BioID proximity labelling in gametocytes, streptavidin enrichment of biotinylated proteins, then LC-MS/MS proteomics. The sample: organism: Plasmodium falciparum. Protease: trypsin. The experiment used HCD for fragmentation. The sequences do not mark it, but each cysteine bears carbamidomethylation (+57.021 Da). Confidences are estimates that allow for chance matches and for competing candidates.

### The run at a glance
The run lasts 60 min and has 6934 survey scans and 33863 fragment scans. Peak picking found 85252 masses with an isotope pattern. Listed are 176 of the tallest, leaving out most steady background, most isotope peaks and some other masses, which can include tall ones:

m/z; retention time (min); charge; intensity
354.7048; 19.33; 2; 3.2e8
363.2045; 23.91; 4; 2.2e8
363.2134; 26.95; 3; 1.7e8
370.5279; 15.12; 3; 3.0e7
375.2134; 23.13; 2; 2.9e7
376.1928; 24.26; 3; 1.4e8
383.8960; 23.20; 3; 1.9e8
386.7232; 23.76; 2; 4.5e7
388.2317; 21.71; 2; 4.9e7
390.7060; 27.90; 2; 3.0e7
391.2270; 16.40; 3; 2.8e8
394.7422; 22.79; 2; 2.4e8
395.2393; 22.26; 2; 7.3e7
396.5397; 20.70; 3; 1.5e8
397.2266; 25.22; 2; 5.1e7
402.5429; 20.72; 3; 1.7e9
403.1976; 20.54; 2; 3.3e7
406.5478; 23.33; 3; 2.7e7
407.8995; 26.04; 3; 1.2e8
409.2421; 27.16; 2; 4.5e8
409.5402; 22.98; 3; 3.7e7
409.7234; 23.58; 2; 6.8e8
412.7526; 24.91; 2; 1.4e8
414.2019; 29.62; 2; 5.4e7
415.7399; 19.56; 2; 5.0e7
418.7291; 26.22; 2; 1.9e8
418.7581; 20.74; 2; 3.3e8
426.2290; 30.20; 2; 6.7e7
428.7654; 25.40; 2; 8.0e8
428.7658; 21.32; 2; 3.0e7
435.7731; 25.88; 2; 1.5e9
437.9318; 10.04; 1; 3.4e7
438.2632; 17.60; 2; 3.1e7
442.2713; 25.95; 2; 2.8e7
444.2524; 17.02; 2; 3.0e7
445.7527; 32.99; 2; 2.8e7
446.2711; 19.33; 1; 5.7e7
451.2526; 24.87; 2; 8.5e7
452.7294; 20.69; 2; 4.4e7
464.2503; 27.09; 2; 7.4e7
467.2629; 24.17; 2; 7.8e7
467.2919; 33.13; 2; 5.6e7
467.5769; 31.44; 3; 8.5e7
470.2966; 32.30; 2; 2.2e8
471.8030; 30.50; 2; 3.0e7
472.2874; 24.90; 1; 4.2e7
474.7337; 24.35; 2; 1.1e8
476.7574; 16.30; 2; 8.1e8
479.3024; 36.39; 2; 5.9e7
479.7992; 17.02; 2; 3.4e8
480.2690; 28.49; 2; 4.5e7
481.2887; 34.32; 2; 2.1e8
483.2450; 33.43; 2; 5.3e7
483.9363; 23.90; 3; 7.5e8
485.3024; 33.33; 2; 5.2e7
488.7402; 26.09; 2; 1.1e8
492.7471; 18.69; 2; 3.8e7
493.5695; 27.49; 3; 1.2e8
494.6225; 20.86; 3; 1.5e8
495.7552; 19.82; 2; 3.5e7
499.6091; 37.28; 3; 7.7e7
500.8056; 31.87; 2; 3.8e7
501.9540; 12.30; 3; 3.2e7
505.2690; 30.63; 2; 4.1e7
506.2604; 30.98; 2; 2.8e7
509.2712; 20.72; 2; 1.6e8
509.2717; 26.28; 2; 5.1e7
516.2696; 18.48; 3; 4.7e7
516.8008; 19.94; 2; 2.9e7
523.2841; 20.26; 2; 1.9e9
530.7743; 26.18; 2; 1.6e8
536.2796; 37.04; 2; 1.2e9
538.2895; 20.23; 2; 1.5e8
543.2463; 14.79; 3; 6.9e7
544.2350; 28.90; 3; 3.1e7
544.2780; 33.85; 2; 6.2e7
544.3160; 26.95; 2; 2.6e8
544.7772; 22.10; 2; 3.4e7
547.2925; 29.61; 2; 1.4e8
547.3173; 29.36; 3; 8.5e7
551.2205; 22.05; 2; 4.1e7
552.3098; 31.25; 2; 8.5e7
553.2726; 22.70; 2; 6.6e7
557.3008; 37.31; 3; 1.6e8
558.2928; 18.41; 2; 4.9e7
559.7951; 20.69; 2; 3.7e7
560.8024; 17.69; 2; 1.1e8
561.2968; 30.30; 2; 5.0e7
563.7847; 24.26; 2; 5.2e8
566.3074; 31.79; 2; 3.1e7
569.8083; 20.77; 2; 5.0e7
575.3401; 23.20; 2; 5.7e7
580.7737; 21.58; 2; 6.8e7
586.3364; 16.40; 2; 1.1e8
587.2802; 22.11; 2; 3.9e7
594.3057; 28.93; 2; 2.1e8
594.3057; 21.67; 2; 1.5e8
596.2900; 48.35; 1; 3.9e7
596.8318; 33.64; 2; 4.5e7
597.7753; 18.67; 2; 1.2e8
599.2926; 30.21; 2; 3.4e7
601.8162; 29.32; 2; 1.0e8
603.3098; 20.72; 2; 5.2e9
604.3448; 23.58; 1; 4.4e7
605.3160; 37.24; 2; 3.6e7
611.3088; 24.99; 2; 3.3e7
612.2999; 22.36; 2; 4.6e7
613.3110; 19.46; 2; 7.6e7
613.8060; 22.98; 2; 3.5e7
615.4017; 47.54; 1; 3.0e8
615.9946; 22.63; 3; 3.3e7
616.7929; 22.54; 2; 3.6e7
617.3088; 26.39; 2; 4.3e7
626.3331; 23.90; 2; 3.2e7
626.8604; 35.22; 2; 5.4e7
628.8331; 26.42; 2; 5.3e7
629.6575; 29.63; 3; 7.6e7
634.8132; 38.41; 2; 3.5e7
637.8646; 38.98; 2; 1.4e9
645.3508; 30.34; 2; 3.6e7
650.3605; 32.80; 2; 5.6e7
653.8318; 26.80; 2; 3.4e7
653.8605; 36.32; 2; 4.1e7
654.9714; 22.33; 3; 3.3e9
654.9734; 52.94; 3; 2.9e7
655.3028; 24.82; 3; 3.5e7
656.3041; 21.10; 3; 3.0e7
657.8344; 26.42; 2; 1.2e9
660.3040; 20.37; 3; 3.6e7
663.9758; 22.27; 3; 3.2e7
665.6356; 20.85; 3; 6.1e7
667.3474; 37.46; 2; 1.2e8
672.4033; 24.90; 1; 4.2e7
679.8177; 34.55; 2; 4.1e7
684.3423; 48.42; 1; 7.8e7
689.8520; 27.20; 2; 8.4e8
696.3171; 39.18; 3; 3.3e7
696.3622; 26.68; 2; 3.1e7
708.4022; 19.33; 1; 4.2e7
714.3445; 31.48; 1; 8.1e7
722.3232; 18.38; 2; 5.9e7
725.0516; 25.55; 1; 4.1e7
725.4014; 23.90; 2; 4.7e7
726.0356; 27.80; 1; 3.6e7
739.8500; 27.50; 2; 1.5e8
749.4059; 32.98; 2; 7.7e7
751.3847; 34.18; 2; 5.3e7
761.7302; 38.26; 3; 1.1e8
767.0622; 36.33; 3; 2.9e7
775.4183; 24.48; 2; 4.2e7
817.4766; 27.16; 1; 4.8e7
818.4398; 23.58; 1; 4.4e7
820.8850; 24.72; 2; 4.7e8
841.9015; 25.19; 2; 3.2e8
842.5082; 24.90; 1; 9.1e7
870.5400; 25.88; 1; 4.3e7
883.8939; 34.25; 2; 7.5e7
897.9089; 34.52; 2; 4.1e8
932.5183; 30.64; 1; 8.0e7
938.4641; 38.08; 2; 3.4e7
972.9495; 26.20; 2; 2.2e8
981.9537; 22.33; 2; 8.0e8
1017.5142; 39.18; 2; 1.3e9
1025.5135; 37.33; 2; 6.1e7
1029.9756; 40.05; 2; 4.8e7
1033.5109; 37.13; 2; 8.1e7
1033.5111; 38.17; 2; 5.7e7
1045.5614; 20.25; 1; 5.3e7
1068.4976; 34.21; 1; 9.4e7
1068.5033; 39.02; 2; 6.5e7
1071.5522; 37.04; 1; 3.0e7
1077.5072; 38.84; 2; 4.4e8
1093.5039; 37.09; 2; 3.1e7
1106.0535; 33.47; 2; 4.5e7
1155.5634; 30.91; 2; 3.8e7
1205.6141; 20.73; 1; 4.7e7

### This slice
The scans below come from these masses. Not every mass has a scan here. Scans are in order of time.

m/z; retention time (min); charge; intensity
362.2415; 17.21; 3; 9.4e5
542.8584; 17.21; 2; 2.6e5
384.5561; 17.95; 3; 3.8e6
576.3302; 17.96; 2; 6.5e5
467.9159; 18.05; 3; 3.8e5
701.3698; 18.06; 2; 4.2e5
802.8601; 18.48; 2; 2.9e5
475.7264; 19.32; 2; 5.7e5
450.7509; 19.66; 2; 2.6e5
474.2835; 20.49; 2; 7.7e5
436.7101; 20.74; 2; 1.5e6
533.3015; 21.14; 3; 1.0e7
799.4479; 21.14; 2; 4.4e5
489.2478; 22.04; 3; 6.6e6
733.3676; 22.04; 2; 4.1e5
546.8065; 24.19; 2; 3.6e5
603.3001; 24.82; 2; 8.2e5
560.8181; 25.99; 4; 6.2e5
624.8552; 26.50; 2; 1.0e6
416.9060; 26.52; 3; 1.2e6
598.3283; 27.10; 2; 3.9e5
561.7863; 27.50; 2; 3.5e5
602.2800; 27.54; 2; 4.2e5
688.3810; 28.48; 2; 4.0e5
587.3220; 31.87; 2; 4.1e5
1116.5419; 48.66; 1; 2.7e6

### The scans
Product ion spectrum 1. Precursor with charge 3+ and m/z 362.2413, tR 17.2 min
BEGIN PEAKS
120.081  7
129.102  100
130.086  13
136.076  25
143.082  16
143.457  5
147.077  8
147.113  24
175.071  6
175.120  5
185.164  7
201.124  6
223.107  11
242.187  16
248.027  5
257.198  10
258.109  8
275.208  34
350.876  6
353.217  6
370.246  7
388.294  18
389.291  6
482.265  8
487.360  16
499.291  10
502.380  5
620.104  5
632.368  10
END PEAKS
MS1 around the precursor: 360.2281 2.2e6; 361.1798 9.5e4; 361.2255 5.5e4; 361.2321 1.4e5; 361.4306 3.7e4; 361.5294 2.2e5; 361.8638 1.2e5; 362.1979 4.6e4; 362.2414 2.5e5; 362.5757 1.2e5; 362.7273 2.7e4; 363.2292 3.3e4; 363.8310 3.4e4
Peak identities: [(147.11, "y1 +K"), (275.21, "y2 +K"), (388.29, "y3 +I"), (487.36, "y4 +V"), (242.19, "b2 +KI"), (370.25, "b3 +Q"), (499.29, "b4 +E"), (129.10, "y1-H2O"), (130.09, "y1-NH3"), (257.20, "y2-H2O"), (353.22, "b3-NH3"), (482.27, "b4-NH3")]
Assignment: KIQEVVIKK, very strong, 99%

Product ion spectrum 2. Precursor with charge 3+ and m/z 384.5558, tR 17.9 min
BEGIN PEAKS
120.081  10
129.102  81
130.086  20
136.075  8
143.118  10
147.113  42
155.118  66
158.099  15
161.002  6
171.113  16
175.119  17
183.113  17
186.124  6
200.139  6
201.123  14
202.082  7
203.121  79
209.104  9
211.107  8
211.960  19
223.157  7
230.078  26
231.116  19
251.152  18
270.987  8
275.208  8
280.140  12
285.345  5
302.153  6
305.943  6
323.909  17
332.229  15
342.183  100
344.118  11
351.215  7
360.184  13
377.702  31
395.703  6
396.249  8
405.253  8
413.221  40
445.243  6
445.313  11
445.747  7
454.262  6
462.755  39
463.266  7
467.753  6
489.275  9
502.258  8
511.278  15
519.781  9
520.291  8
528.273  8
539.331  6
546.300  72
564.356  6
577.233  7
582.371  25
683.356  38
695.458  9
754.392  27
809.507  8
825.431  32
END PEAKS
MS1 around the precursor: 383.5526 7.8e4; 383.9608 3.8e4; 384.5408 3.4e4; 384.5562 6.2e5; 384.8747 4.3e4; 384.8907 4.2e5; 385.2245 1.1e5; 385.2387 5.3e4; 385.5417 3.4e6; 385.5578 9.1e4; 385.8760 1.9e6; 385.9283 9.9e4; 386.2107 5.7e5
Peak identities: [(147.11, "y1 +K"), (275.21, "y2 +K"), (332.23, "y3 +G"), (445.31, "y4 +L"), (582.37, "y5 +H"), (695.46, "y6 +L"), (405.25, "y7 2+ +N"), (129.10, "y1-H2O"), (130.09, "y1-NH3"), (511.28, "y9-NH3 2+"), (211.11, "b2-NH3"), (200.14, "a2")]
Assignment: LNDNLHLGKK, very strong, 99%
Probably mixed in: VMVAAHGNSLR/3 at m/z 385.54, with y1 175.12, b2 231.12, y4 489.28, y5 546.30, y6 683.36, y7 754.39, y8 825.43

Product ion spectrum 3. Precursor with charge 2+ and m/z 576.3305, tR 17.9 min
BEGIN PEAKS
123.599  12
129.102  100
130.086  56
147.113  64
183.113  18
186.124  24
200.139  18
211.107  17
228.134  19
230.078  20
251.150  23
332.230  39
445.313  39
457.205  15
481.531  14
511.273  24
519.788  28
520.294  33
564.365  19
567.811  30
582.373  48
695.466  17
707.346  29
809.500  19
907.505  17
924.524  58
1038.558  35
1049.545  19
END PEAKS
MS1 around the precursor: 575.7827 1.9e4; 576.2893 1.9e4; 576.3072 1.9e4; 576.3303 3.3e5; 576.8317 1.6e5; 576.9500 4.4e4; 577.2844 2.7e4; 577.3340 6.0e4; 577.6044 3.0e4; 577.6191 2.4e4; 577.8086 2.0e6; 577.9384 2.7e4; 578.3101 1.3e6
Same neutral mass as scan 2, at another charge and at about the same time. The peaks in common include that scan's y1, y3, y4 and y5.
Peak identities: [(147.11, "y1 +K"), (332.23, "y3 +GK"), (445.31, "y4 +L"), (582.37, "y5 +H"), (809.50, "y7 +NL"), (924.52, "y8 +D"), (1038.56, "y9 +N"), (519.79, "y9 2+"), (228.13, "b2 +LN"), (457.21, "b4 +DN"), (707.35, "b6 +LH"), (129.10, "y1-H2O"), (130.09, "y1-NH3"), (907.51, "y8-NH3"), (511.27, "y9-NH3 2+"), (211.11, "b2-NH3"), (200.14, "a2"), (567.81, "parent-NH3 2+"), (186.12, "internal-GK"), (230.08, "internal-ND"), (251.15, "internal-LH"), (520.29, "y9 2+ isotope")]
Assignment: LNDNLHLGKK, very strong, 99%

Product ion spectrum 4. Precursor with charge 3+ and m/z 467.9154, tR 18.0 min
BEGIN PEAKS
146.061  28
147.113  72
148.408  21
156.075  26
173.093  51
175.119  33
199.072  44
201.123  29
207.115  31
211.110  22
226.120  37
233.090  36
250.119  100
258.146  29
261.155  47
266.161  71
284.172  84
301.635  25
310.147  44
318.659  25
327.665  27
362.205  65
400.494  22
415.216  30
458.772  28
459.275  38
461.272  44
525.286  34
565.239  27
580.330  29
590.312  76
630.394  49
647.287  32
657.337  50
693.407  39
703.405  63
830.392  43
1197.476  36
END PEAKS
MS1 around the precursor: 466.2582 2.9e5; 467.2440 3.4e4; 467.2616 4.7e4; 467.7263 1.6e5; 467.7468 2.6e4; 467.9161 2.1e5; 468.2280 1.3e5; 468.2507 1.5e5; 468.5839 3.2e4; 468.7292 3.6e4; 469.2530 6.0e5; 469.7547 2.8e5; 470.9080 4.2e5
Peak identities: [(147.11, "y1 +K"), (261.16, "y2 +N"), (362.21, "y3 +T"), (461.27, "y4 +V"), (590.31, "y5 +E"), (703.41, "y6 +I"), (258.15, "b2 +EK"), (173.09, "y3-NH3 2+")]
Assignment: EKNNNVIEVTNK, very strong, 99%

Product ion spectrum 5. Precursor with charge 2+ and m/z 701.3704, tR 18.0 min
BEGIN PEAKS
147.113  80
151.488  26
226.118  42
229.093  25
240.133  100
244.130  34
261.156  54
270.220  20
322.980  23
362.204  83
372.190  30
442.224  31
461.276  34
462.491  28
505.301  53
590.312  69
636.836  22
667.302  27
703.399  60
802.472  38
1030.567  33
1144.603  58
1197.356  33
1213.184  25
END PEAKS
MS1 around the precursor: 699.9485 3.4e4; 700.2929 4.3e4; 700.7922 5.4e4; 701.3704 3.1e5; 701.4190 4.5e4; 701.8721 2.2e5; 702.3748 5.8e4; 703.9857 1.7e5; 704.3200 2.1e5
Same neutral mass as scan 4, in a different charge state and at about the same time. Shared peaks include scan 4's y1, y2, y3, y4, y5 and y6.
Peak identities: [(147.11, "y1 +K"), (261.16, "y2 +N"), (362.20, "y3 +T"), (461.28, "y4 +V"), (590.31, "y5 +E"), (703.40, "y6 +I"), (802.47, "y7 +V"), (1030.57, "y9 +NN"), (1144.60, "y10 +N"), (636.84, "y11 2+ +K"), (372.19, "b3 +EKN"), (244.13, "y2-NH3"), (240.13, "b2-H2O"), (229.09, "internal-NN")]
Assignment: EKNNNVIEVTNK, very strong, 99%

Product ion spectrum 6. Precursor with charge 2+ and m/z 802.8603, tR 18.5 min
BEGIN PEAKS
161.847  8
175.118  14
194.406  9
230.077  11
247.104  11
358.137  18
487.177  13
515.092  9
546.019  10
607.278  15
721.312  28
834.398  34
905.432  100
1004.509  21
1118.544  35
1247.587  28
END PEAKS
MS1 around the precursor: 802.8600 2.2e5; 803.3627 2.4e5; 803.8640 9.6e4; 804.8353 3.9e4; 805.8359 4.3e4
Peak identities: [(175.12, "y1 +R"), (607.28, "y5"), (721.31, "y6 +N"), (834.40, "y7 +L"), (905.43, "y8 +A"), (1004.51, "y9 +V"), (1118.54, "y10 +N"), (1247.59, "y11 +E"), (230.08, "b2 +ND"), (358.14, "b3 +Q"), (487.18, "b4 +E")]
Assignment: NDQENVALNSSEER, very strong, 99%

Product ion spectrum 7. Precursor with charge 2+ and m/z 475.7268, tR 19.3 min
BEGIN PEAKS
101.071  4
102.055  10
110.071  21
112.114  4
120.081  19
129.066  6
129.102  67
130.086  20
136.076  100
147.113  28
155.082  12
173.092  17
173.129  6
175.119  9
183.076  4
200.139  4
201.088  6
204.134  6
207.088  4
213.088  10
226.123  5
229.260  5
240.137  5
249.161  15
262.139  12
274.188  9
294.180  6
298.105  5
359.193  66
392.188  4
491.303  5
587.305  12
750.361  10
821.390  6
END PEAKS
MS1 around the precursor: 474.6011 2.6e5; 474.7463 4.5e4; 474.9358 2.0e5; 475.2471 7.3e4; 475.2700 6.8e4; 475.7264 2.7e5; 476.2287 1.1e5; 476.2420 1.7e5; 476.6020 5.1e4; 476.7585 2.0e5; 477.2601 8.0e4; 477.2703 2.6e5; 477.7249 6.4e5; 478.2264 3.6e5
Peak identities: [(147.11, "y1 +K"), (262.14, "y2 +D"), (359.19, "y3 +P"), (587.31, "y5 +ID"), (750.36, "y6 +Y"), (201.09, "b2 +EA"), (129.10, "y1-H2O"), (130.09, "y1-NH3"), (183.08, "b2-H2O"), (102.06, "a1"), (173.09, "a2"), (213.09, "internal-DP"), (136.08, "imm(Y)")]
Assignment: EAYIDPDK, very strong, 99%

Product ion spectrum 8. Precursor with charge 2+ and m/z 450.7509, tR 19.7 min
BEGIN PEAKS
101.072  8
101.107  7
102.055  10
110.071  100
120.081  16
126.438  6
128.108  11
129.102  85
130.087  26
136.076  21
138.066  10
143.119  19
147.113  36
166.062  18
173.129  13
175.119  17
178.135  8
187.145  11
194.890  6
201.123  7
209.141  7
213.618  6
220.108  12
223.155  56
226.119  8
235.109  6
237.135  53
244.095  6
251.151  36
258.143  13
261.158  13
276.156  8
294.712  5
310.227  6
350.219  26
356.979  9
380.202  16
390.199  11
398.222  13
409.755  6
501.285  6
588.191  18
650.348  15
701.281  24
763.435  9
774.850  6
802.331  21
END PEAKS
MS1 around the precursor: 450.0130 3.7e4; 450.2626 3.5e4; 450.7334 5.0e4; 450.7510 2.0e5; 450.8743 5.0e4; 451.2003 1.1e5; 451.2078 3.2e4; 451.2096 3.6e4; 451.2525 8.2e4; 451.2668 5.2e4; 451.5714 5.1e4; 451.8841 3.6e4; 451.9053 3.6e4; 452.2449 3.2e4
Peak identities: [(147.11, "y1 +K"), (276.16, "y2 +E"), (390.20, "y3 +N"), (650.35, "y5 +FI"), (763.44, "y6 +I"), (251.15, "b2 +HI"), (398.22, "b3 +F"), (129.10, "y1-H2O"), (130.09, "y1-NH3"), (258.14, "y2-H2O"), (223.16, "a2"), (244.10, "internal-NE"), (261.16, "internal-IF"), (101.11, "imm(K)"), (102.06, "imm(E)"), (110.07, "imm(H)"), (120.08, "imm(F)")]
Assignment: HIFINEK, very strong, 99%

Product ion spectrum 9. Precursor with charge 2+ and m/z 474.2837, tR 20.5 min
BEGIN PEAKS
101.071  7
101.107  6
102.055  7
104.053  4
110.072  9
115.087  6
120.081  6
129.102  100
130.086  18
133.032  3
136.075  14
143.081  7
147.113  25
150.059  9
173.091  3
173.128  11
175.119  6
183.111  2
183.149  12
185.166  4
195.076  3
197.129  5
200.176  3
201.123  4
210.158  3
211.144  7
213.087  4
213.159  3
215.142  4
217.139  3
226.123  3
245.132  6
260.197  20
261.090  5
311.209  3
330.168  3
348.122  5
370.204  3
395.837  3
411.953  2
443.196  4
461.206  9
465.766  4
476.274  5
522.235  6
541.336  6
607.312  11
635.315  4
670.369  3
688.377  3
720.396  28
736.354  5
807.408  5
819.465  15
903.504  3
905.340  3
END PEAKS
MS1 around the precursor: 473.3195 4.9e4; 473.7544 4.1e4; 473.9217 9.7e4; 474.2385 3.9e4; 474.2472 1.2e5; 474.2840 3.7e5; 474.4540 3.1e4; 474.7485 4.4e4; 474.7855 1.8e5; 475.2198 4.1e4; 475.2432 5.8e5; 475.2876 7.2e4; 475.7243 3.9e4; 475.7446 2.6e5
Peak identities: [(147.11, "y1 +K"), (260.20, "y2 +I"), (476.27, "y4 +SE"), (607.31, "y5 +M"), (720.40, "y6 +I"), (819.47, "y7 +V"), (129.10, "y1-H2O"), (130.09, "y1-NH3"), (210.16, "b2-H2O"), (211.14, "b2-NH3"), (101.11, "a1"), (200.18, "a2"), (465.77, "parent-NH3 2+"), (330.17, "internal-SEI"), (348.12, "internal-MSE"), (461.21, "internal-IMSE"), (102.06, "imm(E)"), (104.05, "imm(M)")]
Assignment: KVIMSEIK, very strong, 99%

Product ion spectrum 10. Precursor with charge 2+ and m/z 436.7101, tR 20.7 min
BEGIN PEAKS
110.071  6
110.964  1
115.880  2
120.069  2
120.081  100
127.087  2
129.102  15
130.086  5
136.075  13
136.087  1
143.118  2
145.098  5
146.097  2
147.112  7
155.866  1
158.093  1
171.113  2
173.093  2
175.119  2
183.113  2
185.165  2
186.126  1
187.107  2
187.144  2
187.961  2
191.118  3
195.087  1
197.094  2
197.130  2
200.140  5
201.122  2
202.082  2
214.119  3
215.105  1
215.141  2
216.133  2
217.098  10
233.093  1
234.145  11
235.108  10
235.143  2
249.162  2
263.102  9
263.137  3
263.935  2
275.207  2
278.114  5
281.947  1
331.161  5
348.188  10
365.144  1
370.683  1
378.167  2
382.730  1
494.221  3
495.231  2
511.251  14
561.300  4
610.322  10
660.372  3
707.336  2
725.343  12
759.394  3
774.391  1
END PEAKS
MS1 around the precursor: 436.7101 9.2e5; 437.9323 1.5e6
Peak identities: [(147.11, "y1 +K"), (234.15, "y2 +S"), (348.19, "y3 +N"), (511.25, "y4 +Y"), (610.32, "y5 +V"), (725.34, "y6 +D"), (263.10, "b2 +FD"), (129.10, "y1-H2O"), (130.09, "y1-NH3"), (216.13, "y2-H2O"), (331.16, "y3-NH3"), (494.22, "y4-NH3"), (707.34, "y6-H2O"), (235.11, "a2"), (202.08, "internal-NS"), (235.14, "internal-VY-CO"), (263.14, "internal-VY"), (278.11, "internal-YN"), (365.14, "internal-YNS"), (378.17, "internal-DVY"), (120.08, "imm(F)"), (136.08, "imm(Y)")]
Assignment: FDVYNSK, very strong, 99%

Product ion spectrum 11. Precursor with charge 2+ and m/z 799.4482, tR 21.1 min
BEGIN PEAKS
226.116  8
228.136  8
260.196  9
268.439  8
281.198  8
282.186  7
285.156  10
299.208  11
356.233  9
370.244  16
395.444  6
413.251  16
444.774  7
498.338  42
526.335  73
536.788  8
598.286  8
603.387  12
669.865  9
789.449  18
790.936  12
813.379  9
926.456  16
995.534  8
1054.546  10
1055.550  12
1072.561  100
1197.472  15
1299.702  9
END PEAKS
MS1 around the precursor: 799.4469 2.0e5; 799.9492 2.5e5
Peak identities: [(260.20, "y2 +IK"), (603.39, "y5 +KNT"), (789.45, "y7 +AD"), (1072.56, "y10 +PAD"), (536.79, "y10 2+"), (1299.70, "y13 +GGI"), (299.21, "b3 +KGI"), (356.23, "b4 +G"), (413.25, "b5 +G"), (526.34, "b6 +I"), (995.53, "b11"), (669.87, "b14 2+ +KNT"), (1054.55, "y10-H2O"), (1055.55, "y10-NH3"), (281.20, "b3-H2O"), (282.19, "b3-NH3"), (498.34, "a6"), (790.94, "parent-NH3 2+"), (228.14, "internal-GIG"), (285.16, "internal-GIGG"), (598.29, "internal-PADADK")]
Assignment: KGIGGIPADADKNTIK, strong, 90%

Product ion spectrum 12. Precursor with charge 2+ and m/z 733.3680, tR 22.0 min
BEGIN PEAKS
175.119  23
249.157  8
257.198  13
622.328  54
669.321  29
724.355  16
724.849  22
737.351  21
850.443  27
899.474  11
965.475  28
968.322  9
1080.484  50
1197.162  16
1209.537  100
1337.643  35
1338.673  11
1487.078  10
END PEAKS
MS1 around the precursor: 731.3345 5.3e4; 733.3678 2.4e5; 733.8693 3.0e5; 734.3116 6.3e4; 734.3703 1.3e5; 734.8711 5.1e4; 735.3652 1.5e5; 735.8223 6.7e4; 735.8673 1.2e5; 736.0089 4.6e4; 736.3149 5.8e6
Peak identities: [(175.12, "y1 +R"), (622.33, "y5"), (737.35, "y6 +D"), (850.44, "y7 +L"), (965.48, "y8 +D"), (1080.48, "y9 +D"), (1209.54, "y10 +E"), (1337.64, "y11 +K"), (669.32, "y11 2+"), (257.20, "b2 +KK"), (724.36, "parent-H2O 2+"), (724.85, "parent-NH3 2+")]
Assignment: KKEDDLDFSNVR, very strong, 99%

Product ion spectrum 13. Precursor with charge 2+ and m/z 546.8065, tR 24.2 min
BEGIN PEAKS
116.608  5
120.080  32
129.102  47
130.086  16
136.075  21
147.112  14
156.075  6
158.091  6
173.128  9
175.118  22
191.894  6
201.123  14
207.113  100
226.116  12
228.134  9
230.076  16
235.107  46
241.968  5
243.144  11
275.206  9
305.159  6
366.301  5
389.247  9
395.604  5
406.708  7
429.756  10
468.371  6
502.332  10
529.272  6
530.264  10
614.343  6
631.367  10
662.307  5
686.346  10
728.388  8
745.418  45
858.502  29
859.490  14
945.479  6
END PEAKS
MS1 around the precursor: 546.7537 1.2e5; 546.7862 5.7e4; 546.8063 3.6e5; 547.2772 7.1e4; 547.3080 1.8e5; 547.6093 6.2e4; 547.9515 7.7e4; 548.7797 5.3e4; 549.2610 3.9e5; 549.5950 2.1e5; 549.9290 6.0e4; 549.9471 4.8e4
Peak identities: [(147.11, "y1 +K"), (275.21, "y2 +K"), (389.25, "y3 +N"), (502.33, "y4 +L"), (631.37, "y5 +E"), (745.42, "y6 +N"), (858.50, "y7 +I"), (429.76, "y7 2+"), (235.11, "b2 +SF"), (129.10, "y1-H2O"), (130.09, "y1-NH3"), (614.34, "y5-NH3"), (728.39, "y6-NH3"), (686.35, "b6-H2O"), (207.11, "a2"), (228.13, "internal-IN"), (243.14, "internal-NK"), (120.08, "imm(F)")]
Assignment: SFINELNKK, very strong, 99%

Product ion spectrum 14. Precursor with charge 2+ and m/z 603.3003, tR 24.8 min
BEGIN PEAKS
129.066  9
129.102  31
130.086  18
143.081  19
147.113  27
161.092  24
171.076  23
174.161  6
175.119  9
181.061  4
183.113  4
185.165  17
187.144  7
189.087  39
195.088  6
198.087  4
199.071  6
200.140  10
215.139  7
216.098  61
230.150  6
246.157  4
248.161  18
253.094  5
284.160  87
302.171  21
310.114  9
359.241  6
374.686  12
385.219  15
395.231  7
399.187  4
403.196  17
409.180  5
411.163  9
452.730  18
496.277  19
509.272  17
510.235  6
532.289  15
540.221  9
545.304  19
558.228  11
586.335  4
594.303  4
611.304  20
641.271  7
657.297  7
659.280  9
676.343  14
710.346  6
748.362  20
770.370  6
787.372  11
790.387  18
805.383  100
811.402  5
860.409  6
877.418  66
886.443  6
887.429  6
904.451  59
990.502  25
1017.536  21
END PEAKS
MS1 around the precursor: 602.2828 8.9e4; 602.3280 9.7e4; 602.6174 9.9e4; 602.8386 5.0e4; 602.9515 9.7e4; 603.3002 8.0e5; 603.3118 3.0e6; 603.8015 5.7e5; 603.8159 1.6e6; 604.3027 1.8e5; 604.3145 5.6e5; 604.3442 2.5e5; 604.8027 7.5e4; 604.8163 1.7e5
Peak identities: [(175.12, "y1 +R"), (246.16, "y2 +A"), (359.24, "y3 +I"), (545.30, "y5 +GE"), (676.34, "y6 +M"), (790.39, "y7 +N"), (877.42, "y8 +S"), (990.50, "y9 +I"), (216.10, "b2 +TN"), (198.09, "b2-H2O"), (199.07, "b2-NH3"), (399.19, "b4-NH3")]
Assignment: TNISNMGEIAR, very strong, 99%
Probably mixed in: STLVGHDTFTK/2 at m/z 603.31, with y1 147.11, b2 189.09, y2 248.16, b3 302.17, y3 395.23, y4 496.28, y5 611.30, b7 710.35, y6 748.36, y7 805.38, y8 904.45, y9 1017.54

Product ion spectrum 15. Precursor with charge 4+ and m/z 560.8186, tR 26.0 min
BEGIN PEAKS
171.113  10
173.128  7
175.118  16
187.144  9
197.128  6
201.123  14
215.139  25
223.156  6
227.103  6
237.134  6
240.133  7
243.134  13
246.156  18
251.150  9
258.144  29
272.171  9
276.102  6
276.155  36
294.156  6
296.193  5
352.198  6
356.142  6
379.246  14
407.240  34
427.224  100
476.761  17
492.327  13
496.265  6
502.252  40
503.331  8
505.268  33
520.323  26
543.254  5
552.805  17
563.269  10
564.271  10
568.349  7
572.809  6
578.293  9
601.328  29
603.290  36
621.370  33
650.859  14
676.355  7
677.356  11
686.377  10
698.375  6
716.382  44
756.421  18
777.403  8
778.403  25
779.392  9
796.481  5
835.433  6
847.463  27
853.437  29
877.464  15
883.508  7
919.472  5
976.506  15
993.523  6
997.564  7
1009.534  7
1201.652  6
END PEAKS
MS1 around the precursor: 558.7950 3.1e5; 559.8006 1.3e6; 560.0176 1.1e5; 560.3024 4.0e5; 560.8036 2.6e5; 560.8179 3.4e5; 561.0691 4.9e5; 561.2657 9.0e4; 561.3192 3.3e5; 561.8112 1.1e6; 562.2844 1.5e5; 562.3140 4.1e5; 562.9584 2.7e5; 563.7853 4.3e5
Peak identities: [(175.12, "y1 +R"), (503.33, "y4 +VTK"), (796.48, "y7 +GHV"), (883.51, "y8 +S"), (997.56, "y9 +N"), (572.81, "y10 2+ +F"), (1201.65, "y11 +G"), (601.33, "y11 2+"), (650.86, "y12 2+ +V"), (686.38, "y13 2+ +A"), (756.42, "b8")]
Assignment: STIKPATGIAVGFNSGHVVTKR, strong, 90%

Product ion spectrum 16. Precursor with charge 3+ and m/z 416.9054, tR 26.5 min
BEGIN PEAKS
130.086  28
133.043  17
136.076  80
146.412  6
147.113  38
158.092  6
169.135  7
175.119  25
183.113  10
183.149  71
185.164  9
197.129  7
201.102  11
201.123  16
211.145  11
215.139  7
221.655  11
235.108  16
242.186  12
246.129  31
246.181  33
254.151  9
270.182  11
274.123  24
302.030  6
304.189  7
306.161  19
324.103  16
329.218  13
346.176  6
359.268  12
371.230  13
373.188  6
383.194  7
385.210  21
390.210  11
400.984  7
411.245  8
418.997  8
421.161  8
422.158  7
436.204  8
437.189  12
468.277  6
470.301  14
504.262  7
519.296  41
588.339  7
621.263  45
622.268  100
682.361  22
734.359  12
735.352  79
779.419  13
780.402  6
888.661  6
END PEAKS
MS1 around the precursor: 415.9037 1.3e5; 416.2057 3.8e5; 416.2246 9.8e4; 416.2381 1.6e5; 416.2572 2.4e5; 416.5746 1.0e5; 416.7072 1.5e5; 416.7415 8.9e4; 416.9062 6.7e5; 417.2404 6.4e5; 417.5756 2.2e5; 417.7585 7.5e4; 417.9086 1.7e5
Peak identities: [(147.11, "y1 +K"), (246.18, "y2 +V"), (359.27, "y3 +I"), (519.30, "y4 +C"), (682.36, "y5 +Y"), (779.42, "y6 +P"), (390.21, "y6 2+"), (504.26, "y8 2+ +EV"), (242.19, "b2 +LK"), (371.23, "b3 +E"), (470.30, "b4 +V"), (130.09, "y1-NH3"), (133.04, "imm(C(cam))"), (136.08, "imm(Y)")]
Assignment: LKEVPYCIVK, very strong, 99%

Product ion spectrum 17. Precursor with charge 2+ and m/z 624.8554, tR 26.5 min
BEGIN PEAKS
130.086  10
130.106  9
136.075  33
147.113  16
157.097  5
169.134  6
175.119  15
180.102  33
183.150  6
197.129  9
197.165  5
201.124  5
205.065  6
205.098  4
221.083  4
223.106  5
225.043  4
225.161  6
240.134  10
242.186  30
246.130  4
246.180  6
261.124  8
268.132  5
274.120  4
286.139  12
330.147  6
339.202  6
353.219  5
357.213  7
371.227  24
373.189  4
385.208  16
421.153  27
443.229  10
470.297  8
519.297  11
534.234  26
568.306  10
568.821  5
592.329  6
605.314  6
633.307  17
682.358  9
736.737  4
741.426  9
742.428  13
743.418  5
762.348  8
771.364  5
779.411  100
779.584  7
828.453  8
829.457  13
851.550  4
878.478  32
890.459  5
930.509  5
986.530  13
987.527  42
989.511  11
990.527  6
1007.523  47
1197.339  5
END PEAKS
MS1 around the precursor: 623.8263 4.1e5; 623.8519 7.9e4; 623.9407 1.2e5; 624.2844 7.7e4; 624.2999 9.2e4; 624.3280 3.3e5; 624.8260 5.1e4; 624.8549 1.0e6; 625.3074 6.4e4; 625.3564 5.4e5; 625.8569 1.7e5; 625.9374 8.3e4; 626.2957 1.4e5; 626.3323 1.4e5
The same neutral mass as scan 16, at another charge and at about the same time. Shared peaks include that scan's b2, b3, b4, y1, y2, y4, y5 and y6.
Peak identities: [(147.11, "y1 +K"), (246.18, "y2 +V"), (519.30, "y4 +CI"), (682.36, "y5 +Y"), (779.41, "y6 +P"), (878.48, "y7 +V"), (1007.52, "y8 +E"), (568.31, "y9 2+ +K"), (242.19, "b2 +LK"), (371.23, "b3 +E"), (470.30, "b4 +V"), (130.09, "y1-NH3"), (989.51, "y8-H2O"), (225.16, "b2-NH3"), (353.22, "b3-H2O"), (169.13, "internal-VP-CO"), (197.13, "internal-VP"), (261.12, "internal-PY"), (274.12, "internal-CI"), (339.20, "internal-KEV-H2O"), (357.21, "internal-KEV"), (373.19, "internal-CIV"), (421.15, "internal-PYC"), (534.23, "internal-PYCI"), (633.31, "internal-PYCIV"), (136.08, "imm(Y)")]
Assignment: LKEVPYCIVK, very strong, 99%

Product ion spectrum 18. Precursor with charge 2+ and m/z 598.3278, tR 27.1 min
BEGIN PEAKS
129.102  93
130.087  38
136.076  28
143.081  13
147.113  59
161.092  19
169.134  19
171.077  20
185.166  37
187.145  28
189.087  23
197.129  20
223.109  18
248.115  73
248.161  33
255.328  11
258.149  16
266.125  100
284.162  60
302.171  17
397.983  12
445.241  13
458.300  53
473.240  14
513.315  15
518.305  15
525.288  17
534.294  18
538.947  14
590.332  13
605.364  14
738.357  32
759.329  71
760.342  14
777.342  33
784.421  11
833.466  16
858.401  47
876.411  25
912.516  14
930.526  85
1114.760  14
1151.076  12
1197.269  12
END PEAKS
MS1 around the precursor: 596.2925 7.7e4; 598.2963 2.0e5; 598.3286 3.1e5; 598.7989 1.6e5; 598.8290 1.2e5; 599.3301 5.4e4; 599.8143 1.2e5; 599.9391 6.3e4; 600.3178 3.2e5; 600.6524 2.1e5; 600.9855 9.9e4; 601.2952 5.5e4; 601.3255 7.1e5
Peak identities: [(147.11, "y1 +K"), (248.16, "y2 +T"), (458.30, "y4 +PL"), (605.36, "y5 +F"), (833.47, "y7 +VE"), (930.53, "y8 +P"), (534.29, "y9 2+ +H"), (266.13, "b3 +GAH"), (738.36, "b7"), (129.10, "y1-H2O"), (130.09, "y1-NH3"), (912.52, "y8-H2O"), (525.29, "y9-H2O 2+"), (248.12, "b3-H2O"), (169.13, "internal-PV-CO"), (197.13, "internal-PV"), (473.24, "internal-PVEF")]
Assignment: GAHPVEFPLTK, very strong, 99%

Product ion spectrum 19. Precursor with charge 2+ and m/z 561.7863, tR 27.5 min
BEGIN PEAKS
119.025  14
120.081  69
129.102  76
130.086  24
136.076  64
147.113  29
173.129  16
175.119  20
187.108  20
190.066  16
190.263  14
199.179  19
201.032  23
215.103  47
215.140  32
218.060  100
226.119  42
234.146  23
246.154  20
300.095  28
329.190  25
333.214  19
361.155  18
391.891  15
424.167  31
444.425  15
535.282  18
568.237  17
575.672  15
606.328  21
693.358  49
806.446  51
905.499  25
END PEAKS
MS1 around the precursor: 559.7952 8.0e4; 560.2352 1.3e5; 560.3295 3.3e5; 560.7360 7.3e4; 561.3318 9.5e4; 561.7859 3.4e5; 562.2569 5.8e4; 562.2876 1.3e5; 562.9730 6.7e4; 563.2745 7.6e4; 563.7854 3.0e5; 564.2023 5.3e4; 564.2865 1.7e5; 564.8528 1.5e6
Peak identities: [(147.11, "y1 +K"), (234.15, "y2 +S"), (333.21, "y3 +V"), (606.33, "y6 +AAM"), (693.36, "y7 +S"), (806.45, "y8 +L"), (218.06, "b2 +GC"), (129.10, "y1-H2O"), (130.09, "y1-NH3"), (190.07, "a2"), (361.16, "internal-SAAM")]
Assignment: GCVLSAAMVSK, very strong, 99%

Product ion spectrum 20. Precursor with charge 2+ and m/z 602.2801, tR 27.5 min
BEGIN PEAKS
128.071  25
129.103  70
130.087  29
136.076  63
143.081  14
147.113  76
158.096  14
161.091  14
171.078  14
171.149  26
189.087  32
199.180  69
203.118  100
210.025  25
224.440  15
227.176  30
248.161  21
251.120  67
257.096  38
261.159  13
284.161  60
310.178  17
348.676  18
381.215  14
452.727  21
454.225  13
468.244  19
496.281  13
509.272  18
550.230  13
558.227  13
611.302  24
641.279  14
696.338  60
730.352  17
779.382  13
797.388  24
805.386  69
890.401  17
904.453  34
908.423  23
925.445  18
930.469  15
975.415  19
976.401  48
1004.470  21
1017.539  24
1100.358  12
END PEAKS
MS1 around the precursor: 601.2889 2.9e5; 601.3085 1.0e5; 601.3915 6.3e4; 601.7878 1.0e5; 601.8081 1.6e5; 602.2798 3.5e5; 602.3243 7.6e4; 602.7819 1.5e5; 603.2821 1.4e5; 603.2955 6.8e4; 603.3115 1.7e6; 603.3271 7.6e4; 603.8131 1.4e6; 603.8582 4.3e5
Peak identities: [(147.11, "y1 +K"), (310.18, "y2 +Y"), (381.22, "y3 +A"), (468.24, "y4 +S"), (696.34, "y6 +PM"), (348.68, "y6 2+"), (797.39, "y7 +T"), (925.45, "y8 +Q"), (129.10, "y1-H2O"), (130.09, "y1-NH3"), (779.38, "y7-H2O"), (908.42, "y8-NH3"), (454.23, "y8-H2O 2+"), (251.12, "a2"), (550.23, "internal-PMSAY"), (136.08, "imm(Y)")]
Assignment: FMQTPMSAYK, very strong, 99%

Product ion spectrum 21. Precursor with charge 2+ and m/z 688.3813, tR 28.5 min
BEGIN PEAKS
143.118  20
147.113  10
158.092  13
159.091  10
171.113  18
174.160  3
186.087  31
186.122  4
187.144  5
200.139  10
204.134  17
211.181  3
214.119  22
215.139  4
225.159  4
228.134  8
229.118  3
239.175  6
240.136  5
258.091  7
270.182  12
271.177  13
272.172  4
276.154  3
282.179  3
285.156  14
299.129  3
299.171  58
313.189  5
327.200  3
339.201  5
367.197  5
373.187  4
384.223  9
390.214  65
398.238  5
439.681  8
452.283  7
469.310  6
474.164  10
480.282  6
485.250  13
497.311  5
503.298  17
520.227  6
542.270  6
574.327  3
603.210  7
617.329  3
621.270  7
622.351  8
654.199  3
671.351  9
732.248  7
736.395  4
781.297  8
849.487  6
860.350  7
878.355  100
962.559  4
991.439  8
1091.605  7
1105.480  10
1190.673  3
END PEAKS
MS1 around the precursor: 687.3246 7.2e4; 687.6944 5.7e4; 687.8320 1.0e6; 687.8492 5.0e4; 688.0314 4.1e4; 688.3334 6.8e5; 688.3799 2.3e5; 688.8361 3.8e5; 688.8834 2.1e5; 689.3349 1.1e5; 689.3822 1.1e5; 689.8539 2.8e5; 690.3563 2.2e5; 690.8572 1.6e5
Peak identities: [(147.11, "y1 +K"), (622.35, "y5"), (736.40, "y6 +N"), (849.49, "y7 +L"), (962.56, "y8 +L"), (1091.61, "y9 +E"), (1190.67, "y10 +V"), (186.09, "b2 +NA"), (285.16, "b3 +V"), (158.09, "a2")]
Assignment: NAVELLNPSKYK, strong, 90%

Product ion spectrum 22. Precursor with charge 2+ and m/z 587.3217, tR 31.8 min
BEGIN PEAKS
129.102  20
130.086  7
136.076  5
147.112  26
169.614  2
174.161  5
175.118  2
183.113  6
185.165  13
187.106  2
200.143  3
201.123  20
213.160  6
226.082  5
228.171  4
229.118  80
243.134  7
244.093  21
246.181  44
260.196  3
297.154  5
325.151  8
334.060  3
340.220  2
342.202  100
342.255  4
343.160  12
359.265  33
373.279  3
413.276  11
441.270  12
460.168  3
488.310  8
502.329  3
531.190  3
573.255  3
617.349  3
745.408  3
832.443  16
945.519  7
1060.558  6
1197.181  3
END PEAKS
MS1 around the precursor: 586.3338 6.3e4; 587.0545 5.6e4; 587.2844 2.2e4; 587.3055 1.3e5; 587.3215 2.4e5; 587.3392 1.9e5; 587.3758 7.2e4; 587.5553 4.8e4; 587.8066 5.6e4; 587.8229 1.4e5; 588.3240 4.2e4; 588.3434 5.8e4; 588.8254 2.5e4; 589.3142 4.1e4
Peak identities: [(147.11, "y1 +K"), (260.20, "y2 +I"), (373.28, "y3 +L"), (502.33, "y4 +E"), (617.35, "y5 +D"), (745.41, "y6 +Q"), (832.44, "y7 +S"), (945.52, "y8 +L"), (1060.56, "y9 +D"), (229.12, "b2 +LD"), (342.20, "b3 +L"), (129.10, "y1-H2O"), (130.09, "y1-NH3"), (201.12, "a2"), (243.13, "internal-EL"), (244.09, "internal-QD"), (460.17, "internal-SQDE")]
Assignment: LDLSQDELIK, very strong, 99%

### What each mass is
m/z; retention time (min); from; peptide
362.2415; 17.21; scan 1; KIQEVVIKK
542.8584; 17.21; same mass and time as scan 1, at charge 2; KIQEVVIKK
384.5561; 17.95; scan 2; LNDNLHLGKK
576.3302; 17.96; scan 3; LNDNLHLGKK
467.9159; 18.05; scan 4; EKNNNVIEVTNK
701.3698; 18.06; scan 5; EKNNNVIEVTNK
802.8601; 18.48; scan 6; NDQENVALNSSEER
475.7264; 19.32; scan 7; EAYIDPDK
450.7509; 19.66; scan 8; HIFINEK
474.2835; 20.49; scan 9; KVIMSEIK
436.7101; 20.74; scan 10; FDVYNSK
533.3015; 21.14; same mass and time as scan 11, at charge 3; KGIGGIPADADKNTIK
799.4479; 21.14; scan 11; KGIGGIPADADKNTIK
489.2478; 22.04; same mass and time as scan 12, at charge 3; KKEDDLDFSNVR
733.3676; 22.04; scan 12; KKEDDLDFSNVR
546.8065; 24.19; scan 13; SFINELNKK
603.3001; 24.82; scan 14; TNISNMGEIAR
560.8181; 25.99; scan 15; STIKPATGIAVGFNSGHVVTKR
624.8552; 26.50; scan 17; LKEVPYCIVK
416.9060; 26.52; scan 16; LKEVPYCIVK
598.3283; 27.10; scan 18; GAHPVEFPLTK
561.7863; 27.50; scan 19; GCVLSAAMVSK
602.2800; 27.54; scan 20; FMQTPMSAYK
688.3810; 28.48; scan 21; NAVELLNPSKYK
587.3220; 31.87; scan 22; LDLSQDELIK
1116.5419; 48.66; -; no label